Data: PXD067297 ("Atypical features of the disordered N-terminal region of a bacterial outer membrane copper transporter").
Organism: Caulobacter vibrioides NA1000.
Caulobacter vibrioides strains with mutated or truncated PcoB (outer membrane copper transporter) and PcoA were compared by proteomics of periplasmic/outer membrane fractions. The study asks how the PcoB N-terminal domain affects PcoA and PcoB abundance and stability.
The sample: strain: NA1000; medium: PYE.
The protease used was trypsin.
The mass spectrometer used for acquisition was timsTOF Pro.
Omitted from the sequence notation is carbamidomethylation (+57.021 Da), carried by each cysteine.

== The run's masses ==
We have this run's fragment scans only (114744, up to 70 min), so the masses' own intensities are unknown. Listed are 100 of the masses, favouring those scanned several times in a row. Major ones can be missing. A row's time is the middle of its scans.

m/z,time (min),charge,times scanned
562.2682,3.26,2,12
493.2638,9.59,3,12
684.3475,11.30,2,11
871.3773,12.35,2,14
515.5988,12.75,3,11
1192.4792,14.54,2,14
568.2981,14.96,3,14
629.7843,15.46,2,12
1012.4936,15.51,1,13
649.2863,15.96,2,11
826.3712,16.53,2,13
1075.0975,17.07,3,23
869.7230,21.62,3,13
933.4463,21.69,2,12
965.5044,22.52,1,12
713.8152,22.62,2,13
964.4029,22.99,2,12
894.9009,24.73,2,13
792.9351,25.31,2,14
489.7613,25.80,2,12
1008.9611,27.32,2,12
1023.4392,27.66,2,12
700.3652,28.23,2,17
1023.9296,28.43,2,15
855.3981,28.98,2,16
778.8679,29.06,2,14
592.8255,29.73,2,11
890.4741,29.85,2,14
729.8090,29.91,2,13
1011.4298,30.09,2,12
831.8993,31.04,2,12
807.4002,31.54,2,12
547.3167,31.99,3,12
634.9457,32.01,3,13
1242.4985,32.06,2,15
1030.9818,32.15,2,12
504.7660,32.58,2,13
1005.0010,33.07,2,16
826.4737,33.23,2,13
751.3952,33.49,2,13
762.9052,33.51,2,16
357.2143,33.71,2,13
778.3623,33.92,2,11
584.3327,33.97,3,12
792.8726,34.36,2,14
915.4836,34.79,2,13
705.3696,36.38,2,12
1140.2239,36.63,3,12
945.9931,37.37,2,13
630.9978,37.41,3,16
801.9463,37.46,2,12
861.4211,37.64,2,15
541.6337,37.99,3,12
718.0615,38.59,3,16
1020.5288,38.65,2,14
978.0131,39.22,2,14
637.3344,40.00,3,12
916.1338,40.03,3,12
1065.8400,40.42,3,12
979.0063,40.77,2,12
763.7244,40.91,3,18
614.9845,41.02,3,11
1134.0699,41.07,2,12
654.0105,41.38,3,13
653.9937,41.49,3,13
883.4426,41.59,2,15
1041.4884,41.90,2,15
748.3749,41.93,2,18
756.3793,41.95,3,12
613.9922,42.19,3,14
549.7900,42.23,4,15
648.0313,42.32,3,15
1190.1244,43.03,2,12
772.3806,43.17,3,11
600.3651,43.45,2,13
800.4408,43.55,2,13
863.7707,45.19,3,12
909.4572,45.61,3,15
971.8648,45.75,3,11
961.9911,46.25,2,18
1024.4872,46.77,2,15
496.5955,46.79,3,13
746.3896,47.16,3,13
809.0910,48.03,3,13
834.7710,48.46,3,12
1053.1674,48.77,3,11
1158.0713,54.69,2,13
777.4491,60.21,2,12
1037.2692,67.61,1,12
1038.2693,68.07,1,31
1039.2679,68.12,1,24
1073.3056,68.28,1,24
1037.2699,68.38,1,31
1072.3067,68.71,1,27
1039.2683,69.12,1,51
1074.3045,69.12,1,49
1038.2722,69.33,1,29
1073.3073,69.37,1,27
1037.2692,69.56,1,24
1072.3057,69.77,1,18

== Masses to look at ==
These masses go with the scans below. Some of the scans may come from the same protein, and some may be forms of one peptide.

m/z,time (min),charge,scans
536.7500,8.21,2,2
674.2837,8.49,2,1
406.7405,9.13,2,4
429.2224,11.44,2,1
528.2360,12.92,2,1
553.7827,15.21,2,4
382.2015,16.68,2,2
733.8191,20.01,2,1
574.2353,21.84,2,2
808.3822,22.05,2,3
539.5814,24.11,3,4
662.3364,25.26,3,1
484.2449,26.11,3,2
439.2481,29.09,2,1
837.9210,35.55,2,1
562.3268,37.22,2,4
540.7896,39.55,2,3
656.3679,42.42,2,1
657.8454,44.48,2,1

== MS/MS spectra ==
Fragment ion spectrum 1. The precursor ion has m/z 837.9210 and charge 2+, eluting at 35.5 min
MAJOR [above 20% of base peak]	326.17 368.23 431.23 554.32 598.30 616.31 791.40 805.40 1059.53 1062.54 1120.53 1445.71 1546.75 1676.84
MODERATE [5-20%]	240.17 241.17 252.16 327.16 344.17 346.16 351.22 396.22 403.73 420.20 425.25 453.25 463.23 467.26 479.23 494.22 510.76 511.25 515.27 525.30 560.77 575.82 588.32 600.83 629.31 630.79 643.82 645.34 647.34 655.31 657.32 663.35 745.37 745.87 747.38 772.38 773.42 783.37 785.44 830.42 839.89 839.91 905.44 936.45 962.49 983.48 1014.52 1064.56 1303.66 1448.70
Suggested sequence: GAGPIGYPGSAEVVNMR
How sure: 99%
Source protein: Dehydratase, IlvD/Edd family (CC_1421, Q9A8D3)
Fragment assignments: y3 (420.20), y6 (747.38), y8 (905.44), y10 (1059.53), y14(2+) (745.37), y15 (1546.75), b5 (396.22), b6 (453.25), b7 (616.31), b7-H2O (598.30), a5 (368.23), a7 (588.32), int(PIGY) (431.23), y14(2+) isotope (745.87)

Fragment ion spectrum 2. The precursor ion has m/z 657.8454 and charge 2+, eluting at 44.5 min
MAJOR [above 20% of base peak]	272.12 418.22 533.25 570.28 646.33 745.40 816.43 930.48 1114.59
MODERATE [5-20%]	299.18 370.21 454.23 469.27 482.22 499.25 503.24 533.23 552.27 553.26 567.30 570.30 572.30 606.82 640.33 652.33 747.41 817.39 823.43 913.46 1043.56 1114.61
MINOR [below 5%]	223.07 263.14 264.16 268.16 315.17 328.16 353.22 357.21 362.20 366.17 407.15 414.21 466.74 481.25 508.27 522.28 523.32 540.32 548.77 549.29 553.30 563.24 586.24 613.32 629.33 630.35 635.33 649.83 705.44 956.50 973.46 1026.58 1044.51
Suggested sequence: AEALNAVLDGWR
How sure: 99%
Source protein: ATP phosphoribosyltransferase regulatory subunit (CCNA_03627, A0A0H3CDV1)
Fragment assignments: y3 (418.22), y4 (533.25), y5 (646.33), y6 (745.40), y7 (816.43), y8 (930.48), y9 (1043.56), y9(2+) (522.28), y10 (1114.59), b3 (272.12), b5 (499.25), b6 (570.28), y8-NH3 (913.46), y10-NH3(2+) (549.29), y11-H2O(2+) (613.32), b5-H2O (481.25), b5-NH3 (482.22), b6-H2O (552.27), b6-NH3 (553.26), b7-NH3 (652.33), int(ALNA) (370.21)

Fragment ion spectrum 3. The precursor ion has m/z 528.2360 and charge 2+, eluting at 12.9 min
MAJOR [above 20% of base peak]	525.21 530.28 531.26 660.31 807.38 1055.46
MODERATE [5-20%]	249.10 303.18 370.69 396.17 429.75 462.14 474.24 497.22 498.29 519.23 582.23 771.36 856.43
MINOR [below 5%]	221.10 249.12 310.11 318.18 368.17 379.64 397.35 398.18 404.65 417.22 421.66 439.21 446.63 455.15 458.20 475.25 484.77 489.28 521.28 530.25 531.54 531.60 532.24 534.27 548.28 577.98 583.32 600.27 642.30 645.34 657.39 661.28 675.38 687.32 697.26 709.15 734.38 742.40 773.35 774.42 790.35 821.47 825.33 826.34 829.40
Suggested sequence: [-17.0265]-QHFEGGGGAGR
How sure: 99%
Source protein: ATP phosphoribosyltransferase regulatory subunit (CCNA_03627, A0A0H3CDV1)
Fragment assignments: y3 (303.18), y5 (417.22), y6 (474.24), y7 (531.26), y8 (660.31), y9 (807.38), b2 (249.10), b3 (396.17), b4 (525.21), b5 (582.23), y8-H2O (642.30), y9-NH3 (790.35), a2 (221.10), a3 (368.17), precursor-H2O(2+) (519.23), precursor (1055.46)

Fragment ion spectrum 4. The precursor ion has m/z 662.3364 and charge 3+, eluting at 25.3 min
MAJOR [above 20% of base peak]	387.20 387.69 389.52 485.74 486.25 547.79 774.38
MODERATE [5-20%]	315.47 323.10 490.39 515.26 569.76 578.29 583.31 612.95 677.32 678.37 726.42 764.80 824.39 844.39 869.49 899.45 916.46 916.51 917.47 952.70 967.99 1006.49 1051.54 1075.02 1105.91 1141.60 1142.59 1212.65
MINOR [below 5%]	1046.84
Suggested sequence: QLKAELDGDVAAPTGEQSR
How sure: 60%
Source protein: ATP phosphoribosyltransferase regulatory subunit (CCNA_03627, A0A0H3CDV1), if the peptide is right
Fragment assignments: y6 (677.32), y7 (774.38), y7(2+) (387.69), y9 (916.46), b9(2+) (485.74), b10-H2O (1051.54)

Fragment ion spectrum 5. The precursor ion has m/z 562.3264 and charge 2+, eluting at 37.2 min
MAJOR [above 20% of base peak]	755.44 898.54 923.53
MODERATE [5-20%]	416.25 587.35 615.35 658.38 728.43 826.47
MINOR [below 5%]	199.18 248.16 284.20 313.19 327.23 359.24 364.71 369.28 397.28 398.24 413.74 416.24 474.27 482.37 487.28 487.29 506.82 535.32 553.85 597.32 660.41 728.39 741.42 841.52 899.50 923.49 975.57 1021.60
Suggested sequence: SIPAPALDAIR
How sure: 99%
Source protein: ATP phosphoribosyltransferase regulatory subunit (CCNA_03627, A0A0H3CDV1)
Fragment assignments: y3 (359.24), y4 (474.27), y5 (587.35), y6 (658.38), y7 (755.44), y8 (826.47), y8(2+) (413.74), y9 (923.53)
Probably mixed in: LIGLIQAPATK (2+), giving y2 (248.16), b3 (284.20), b4 (397.28), y4 (416.25), y6 (615.35), y7 (728.43), y9 (898.54)

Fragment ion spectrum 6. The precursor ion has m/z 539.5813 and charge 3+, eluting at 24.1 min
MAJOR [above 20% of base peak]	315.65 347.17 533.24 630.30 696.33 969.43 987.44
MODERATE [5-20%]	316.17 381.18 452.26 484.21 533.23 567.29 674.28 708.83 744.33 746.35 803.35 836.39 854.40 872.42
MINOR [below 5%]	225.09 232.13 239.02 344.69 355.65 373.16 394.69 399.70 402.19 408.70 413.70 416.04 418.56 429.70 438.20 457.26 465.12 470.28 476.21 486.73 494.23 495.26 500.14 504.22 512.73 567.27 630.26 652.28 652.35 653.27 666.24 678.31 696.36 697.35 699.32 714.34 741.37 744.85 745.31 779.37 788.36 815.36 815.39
Suggested sequence: EALRDETGDPWDGR
How sure: 99%
Source protein: Quinol cytochrome oxidase polypeptide I (qoxB, A0A0H3C8Y3)
Fragment assignments: y3 (347.17), y4 (533.24), y5 (630.30), y5(2+) (315.65), y6(2+) (373.16), y11(2+) (652.28), y12(2+) (708.83), y13(2+) (744.33), b4 (470.28), b6 (714.34), b7 (815.39), b8 (872.42), b9 (987.44), b9(2+) (494.23), b4-H2O (452.26), b5-H2O (567.29), b6-H2O (696.33), b8-H2O (854.40), b9-H2O (969.43)

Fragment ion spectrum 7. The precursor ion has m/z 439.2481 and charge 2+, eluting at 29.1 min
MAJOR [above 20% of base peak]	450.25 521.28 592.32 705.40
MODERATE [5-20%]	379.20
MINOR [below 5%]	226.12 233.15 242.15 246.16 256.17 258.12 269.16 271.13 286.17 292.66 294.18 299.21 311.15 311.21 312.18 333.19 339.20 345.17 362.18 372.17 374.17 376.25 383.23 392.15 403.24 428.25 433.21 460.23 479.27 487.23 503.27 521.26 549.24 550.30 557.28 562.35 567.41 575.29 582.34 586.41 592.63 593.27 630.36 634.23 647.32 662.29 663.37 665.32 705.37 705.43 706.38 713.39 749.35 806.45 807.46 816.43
Suggested sequence: ATLAAAFGR
How sure: 99%
Source protein: ATP phosphoribosyltransferase regulatory subunit (CCNA_03627, A0A0H3CDV1)
Fragment assignments: y3 (379.20), y4 (450.25), y5 (521.28), y6 (592.32), y7 (705.40), y8 (806.45), b3 (286.17), b5 (428.25), y3-NH3 (362.18), y4-NH3 (433.21), y6-NH3 (575.29), b4-H2O (339.20)

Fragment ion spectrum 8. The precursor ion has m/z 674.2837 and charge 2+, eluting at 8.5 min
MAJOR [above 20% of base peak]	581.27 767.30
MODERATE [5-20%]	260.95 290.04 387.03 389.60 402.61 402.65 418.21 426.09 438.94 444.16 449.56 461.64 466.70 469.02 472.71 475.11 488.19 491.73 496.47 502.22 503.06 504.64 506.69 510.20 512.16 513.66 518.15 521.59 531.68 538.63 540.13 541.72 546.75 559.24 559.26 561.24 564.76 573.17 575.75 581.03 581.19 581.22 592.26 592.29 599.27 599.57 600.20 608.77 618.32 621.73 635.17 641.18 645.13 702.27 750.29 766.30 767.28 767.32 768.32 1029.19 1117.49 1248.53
Suggested sequence: no reliable match

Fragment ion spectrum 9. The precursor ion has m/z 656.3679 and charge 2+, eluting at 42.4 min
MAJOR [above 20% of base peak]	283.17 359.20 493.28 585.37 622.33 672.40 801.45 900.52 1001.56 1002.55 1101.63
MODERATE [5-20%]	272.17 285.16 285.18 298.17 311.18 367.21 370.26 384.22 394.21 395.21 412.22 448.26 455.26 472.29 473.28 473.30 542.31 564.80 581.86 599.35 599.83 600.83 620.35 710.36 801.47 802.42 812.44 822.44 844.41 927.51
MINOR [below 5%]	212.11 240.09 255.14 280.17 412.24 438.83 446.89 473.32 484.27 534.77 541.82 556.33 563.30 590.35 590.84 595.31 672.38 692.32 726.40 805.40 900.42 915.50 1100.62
Suggested sequence: GGPVTVESLLSPR
How sure: 99%
Source protein: TVP38/TMEM64 family membrane protein (CCNA_00563, A0A0H3C414)
Fragment assignments: y2 (272.17), y3 (359.20), y4 (472.29), y5 (585.37), y6 (672.40), y7 (801.45), y8 (900.52), y9 (1001.56), y10 (1100.62), y11(2+) (599.35), b3 (212.11), b4 (311.18), b5 (412.22), y2-NH3 (255.14), y4-NH3 (455.26), y10-H2O(2+) (541.82), y11-H2O(2+) (590.35), y11-NH3(2+) (590.84), b5-H2O (394.21), b6-H2O (493.28), b7-H2O (622.33), b9-H2O (822.44), int(PVT-H2O) (280.17), int(PVT) (298.17)

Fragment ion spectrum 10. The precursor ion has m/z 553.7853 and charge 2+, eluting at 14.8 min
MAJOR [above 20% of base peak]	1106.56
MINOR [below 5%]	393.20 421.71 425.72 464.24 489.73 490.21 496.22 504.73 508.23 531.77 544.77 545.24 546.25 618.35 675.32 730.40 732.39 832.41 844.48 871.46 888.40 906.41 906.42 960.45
Suggested sequence: MSRDEVLTR
How sure: 70%
Source protein: TVP38/TMEM64 family membrane protein (CCNA_00563, A0A0H3C414), if the peptide is right
Fragment assignments: y6 (732.39), b4 (490.21), y7-NH3 (871.46), precursor-H2O(2+) (544.77), precursor (1106.56)

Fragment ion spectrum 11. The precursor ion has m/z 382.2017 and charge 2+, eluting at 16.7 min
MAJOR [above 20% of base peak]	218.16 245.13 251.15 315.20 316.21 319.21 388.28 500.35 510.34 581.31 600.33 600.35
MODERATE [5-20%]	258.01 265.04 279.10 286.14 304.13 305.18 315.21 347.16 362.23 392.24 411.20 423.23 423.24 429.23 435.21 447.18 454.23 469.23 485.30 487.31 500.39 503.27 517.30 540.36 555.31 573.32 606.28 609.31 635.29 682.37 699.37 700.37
Suggested sequence: YDGLPAK
How sure: 90%
Source protein: ATP phosphoribosyltransferase regulatory subunit (CCNA_03627, A0A0H3CDV1)
Fragment assignments: y3 (315.20), y5 (485.30), y6 (600.33), b2 (279.10)

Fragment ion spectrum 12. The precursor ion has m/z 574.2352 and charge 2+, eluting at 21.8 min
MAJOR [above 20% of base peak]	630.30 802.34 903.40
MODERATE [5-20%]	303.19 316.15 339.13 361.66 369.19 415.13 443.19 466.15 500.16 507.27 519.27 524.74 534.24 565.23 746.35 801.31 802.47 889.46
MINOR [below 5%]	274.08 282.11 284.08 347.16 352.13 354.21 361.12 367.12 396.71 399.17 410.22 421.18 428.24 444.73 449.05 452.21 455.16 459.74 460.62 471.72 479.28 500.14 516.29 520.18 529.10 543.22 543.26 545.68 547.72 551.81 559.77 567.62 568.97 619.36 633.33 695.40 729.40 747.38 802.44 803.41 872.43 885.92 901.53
Suggested sequence: DETGDPWDGR
How sure: 90%
Source protein: Quinol cytochrome oxidase polypeptide I (qoxB, A0A0H3C8Y3)
Fragment assignments: y3 (347.16), y5 (630.30), y7 (802.34), y8 (903.40), y8(2+) (452.21), b7 (801.31), y8-H2O(2+) (443.19), b5-H2O (500.16), precursor-H2O(2+) (565.23), int(DPW) (399.17)

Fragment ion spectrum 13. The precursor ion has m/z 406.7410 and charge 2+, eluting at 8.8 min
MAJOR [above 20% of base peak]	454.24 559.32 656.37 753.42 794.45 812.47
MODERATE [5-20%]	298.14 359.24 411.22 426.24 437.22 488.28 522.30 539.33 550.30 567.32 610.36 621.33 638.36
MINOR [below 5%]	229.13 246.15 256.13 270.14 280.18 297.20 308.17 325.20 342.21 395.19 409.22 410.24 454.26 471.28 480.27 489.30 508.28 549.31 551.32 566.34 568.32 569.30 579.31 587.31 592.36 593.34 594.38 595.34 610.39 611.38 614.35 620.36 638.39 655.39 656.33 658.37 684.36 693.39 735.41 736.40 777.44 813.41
Suggested sequence: RPAEIAR
How sure: 95%
Source protein: ATP phosphoribosyltransferase regulatory subunit (CCNA_03627, A0A0H3CDV1)
Fragment assignments: y2 (246.15), y3 (359.24), y4 (488.28), y5 (559.32), y6 (656.37), b3 (325.20), b4 (454.24), b5 (567.32), b6 (638.36), y2-NH3 (229.13), y3-NH3 (342.21), b3-NH3 (308.17), b4-NH3 (437.22), b5-H2O (549.31), b6-H2O (620.36), b6-NH3 (621.33), a3 (297.20), a4 (426.24), a5 (539.33), a6 (610.36), precursor (812.47), int(PAE) (298.14), int(PAEI) (411.22)

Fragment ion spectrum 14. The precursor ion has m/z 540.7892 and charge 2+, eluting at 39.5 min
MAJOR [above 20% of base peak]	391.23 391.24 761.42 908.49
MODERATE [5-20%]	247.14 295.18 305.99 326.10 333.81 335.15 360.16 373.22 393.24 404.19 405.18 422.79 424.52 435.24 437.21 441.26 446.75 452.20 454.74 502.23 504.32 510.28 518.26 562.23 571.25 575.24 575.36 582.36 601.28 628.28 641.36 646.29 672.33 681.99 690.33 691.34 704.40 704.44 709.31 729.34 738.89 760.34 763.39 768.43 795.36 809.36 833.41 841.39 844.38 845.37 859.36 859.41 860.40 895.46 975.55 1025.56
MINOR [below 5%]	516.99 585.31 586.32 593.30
Suggested sequence: TAFGEALPFK
How sure: 99%
Source protein: TVP38/TMEM64 family membrane protein (CCNA_00563, A0A0H3C414)
Fragment assignments: y3 (391.24), y4 (504.32), y5 (575.36), y6 (704.40), y7 (761.42), y8 (908.49), y8(2+) (454.74), y3-H2O (373.22), b7-H2O (672.33)

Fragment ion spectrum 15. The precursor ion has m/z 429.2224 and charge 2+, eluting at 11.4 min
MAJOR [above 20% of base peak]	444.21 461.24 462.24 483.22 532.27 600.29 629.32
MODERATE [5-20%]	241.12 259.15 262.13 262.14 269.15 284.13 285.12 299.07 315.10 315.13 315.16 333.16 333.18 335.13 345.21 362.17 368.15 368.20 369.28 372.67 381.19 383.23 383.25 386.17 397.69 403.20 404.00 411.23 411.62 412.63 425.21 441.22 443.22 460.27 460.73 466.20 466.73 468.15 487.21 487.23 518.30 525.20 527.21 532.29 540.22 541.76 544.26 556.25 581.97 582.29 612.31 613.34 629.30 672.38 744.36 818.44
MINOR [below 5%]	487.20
Suggested sequence: LDPAQADK
How sure: 99%
Source protein: ATP phosphoribosyltransferase regulatory subunit (CCNA_03627, A0A0H3CDV1)
Fragment assignments: y2 (262.14), y3 (333.18), y4 (461.24), y5 (532.27), y6 (629.32), y6(2+) (315.16), y7 (744.36), y4-H2O (443.22), y4-NH3 (444.21), int(DPA) (284.13), int(QAD) (315.13)

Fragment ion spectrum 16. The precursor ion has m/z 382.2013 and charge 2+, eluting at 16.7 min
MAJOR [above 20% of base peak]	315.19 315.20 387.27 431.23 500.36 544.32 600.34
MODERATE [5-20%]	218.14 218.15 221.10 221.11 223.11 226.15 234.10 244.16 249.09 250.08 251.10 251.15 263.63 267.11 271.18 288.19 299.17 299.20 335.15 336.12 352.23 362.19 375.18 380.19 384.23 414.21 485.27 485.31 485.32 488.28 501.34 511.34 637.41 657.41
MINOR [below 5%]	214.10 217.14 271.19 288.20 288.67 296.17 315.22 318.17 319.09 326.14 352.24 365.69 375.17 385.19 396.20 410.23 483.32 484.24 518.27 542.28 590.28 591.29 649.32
Same precursor as scan 11 and at about the same time. The peaks in common include that scan's y3, y5 and y6.
Suggested sequence: YDGLPAK
How sure: 98%
Source protein: ATP phosphoribosyltransferase regulatory subunit (CCNA_03627, A0A0H3CDV1)
Fragment assignments: y2 (218.15), y3 (315.20), y5 (485.31), y6 (600.34), b3 (336.12), a2 (251.10)

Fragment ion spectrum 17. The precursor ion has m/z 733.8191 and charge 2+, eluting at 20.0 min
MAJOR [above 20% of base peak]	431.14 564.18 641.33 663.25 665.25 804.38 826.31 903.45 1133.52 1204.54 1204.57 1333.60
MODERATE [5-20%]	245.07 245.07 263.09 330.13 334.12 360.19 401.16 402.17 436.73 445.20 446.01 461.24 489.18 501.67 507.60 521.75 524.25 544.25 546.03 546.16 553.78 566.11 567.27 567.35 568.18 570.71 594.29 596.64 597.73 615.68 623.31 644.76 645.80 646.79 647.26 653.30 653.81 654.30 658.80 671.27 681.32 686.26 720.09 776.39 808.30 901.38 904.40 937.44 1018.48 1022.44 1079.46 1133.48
Suggested sequence: none found
Some peaks fit a peptide that may have been co-isolated: GKDSGPVYVNDAED (2+), giving y2 (263.09), y3 (334.12), b5 (445.20), b7 (641.33), b8 (804.38), b9 (903.45)

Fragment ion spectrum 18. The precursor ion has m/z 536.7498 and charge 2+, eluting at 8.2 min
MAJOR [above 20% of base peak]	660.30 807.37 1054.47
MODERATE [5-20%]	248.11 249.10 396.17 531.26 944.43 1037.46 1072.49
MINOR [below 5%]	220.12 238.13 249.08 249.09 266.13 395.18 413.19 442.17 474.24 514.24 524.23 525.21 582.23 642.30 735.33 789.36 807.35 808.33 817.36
Against scan 3, this peptide measures about 17.03 Da heavier. Recurring here: that scan's y6, y7, y8 and y9. Moved by the same mass: that scan's b2 to 266.13, b3 to 413.19.
Suggested sequence: QHFEGGGGAGR
How sure: 99%
Source protein: ATP phosphoribosyltransferase regulatory subunit (CCNA_03627, A0A0H3CDV1)
Fragment assignments: y6 (474.24), y7 (531.26), y8 (660.30), y9 (807.37), y10 (944.43), b2 (266.13), b3 (413.19), y7-NH3 (514.24), y8-H2O (642.30), y9-H2O (789.36), b2-H2O (248.11), b2-NH3 (249.10), b3-H2O (395.18), b3-NH3 (396.17), b4-H2O (524.23), b4-NH3 (525.21), b5-NH3 (582.23), a2 (238.13), precursor (1072.49)

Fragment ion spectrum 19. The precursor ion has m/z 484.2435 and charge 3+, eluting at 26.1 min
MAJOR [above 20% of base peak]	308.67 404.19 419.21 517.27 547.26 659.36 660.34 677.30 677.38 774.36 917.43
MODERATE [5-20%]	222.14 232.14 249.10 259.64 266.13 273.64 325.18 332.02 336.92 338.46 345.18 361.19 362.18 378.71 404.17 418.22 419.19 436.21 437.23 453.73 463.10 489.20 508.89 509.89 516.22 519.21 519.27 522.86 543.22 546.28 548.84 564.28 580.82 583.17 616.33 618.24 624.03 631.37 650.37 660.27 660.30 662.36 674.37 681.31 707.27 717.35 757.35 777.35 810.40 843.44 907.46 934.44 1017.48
Suggested sequence: QGIHQLPCIGDGR
How sure: 99%
Source protein: Dehydratase, IlvD/Edd family (CC_1421, Q9A8D3)
Fragment assignments: y2 (232.14), y4 (404.19), y5 (517.27), y6 (677.30), y7 (774.36), b5 (564.28), b6 (677.38), b8 (934.44), y6-NH3 (660.27), b4-H2O (418.22), b4-NH3 (419.21), b5-H2O (546.28), b5-NH3 (547.26), b6-H2O (659.36), b6-NH3 (660.34), b7-H2O(2+) (378.71), b8-NH3 (917.43), int(HQ) (266.13), int(PCIGD) (543.22)

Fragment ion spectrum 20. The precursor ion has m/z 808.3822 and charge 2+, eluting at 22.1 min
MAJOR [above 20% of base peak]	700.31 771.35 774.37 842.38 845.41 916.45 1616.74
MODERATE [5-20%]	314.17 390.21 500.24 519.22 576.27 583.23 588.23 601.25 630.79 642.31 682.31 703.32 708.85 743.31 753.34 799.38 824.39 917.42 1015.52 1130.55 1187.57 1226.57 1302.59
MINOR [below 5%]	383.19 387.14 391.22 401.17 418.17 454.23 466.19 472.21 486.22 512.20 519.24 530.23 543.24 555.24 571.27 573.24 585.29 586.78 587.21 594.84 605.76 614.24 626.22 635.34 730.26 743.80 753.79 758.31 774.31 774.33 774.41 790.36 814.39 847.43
Suggested sequence: AELDGDVAAPTGEQSR
How sure: 99%
Source protein: ATP phosphoribosyltransferase regulatory subunit (CCNA_03627, A0A0H3CDV1)
Fragment assignments: y3 (390.21), y4 (519.24), y5 (576.27), y7 (774.37), y8 (845.41), y9 (916.45), y10 (1015.52), y11 (1130.55), y12 (1187.57), y13 (1302.59), b3 (314.17), b5 (486.22), b6 (601.25), b7 (700.31), b8 (771.35), b9 (842.38), b13 (1226.57), y12-H2O(2+) (585.29), b6-H2O (583.23), b7-H2O (682.31), b8-H2O (753.34), b9-H2O (824.39), precursor-H2O(2+) (799.38), int(LDGD) (401.17)

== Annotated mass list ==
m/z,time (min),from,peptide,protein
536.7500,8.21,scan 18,QHFEGGGGAGR,ATP phosphoribosyltransferase regulatory subunit (A0A0H3CDV1)
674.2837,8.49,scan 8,unknown,-
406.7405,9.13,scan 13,RPAEIAR,ATP phosphoribosyltransferase regulatory subunit (A0A0H3CDV1)
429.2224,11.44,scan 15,LDPAQADK,ATP phosphoribosyltransferase regulatory subunit (A0A0H3CDV1)
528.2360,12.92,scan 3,[-17.0265]-QHFEGGGGAGR,ATP phosphoribosyltransferase regulatory subunit (A0A0H3CDV1)
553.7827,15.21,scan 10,MSRDEVLTR (uncertain),"TVP38/TMEM64 family membrane protein (A0A0H3C414), if the peptide is right"
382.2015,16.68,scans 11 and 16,YDGLPAK,ATP phosphoribosyltransferase regulatory subunit (A0A0H3CDV1)
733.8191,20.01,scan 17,unknown,-
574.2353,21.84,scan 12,DETGDPWDGR,qoxB
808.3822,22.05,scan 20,AELDGDVAAPTGEQSR,ATP phosphoribosyltransferase regulatory subunit (A0A0H3CDV1)
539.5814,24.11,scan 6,EALRDETGDPWDGR,qoxB
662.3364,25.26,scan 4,QLKAELDGDVAAPTGEQSR (uncertain),"ATP phosphoribosyltransferase regulatory subunit (A0A0H3CDV1), if the peptide is right"
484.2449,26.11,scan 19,QGIHQLPCIGDGR,"Dehydratase, IlvD/Edd family (Q9A8D3)"
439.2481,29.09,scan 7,ATLAAAFGR,ATP phosphoribosyltransferase regulatory subunit (A0A0H3CDV1)
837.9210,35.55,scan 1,GAGPIGYPGSAEVVNMR,"Dehydratase, IlvD/Edd family (Q9A8D3)"
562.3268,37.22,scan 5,SIPAPALDAIR,ATP phosphoribosyltransferase regulatory subunit (A0A0H3CDV1)
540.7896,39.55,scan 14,TAFGEALPFK,TVP38/TMEM64 family membrane protein (A0A0H3C414)
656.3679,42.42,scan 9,GGPVTVESLLSPR,TVP38/TMEM64 family membrane protein (A0A0H3C414)
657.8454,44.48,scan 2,AEALNAVLDGWR,ATP phosphoribosyltransferase regulatory subunit (A0A0H3CDV1)

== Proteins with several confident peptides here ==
- Scans 1 and 19: 2 peptides of Dehydratase, IlvD/Edd family (CC_1421, Q9A8D3). These scans cover residues 455-471 and 479-491 of its 600 residues.
- Scans 2, 3, 5, 7, 11, 13, 15, 16, 18 and 20: 8 peptides of ATP phosphoribosyltransferase regulatory subunit (CCNA_03627, A0A0H3CDV1). These scans cover residues 16-26, 84-94, 190-205, 238-244, 258-265, 291-302, 318-326 and 355-361 of its 386 residues. Scan 4 may belong here too.
- Scans 6 and 12: 2 peptides of Quinol cytochrome oxidase polypeptide I (qoxB, A0A0H3C8Y3). These scans cover residues 532-545 of its 665 residues.
- Scans 9 and 14: 2 peptides of TVP38/TMEM64 family membrane protein (CCNA_00563, A0A0H3C414). These scans cover residues 114-123 and 200-212 of its 245 residues. Scan 10 may belong here too.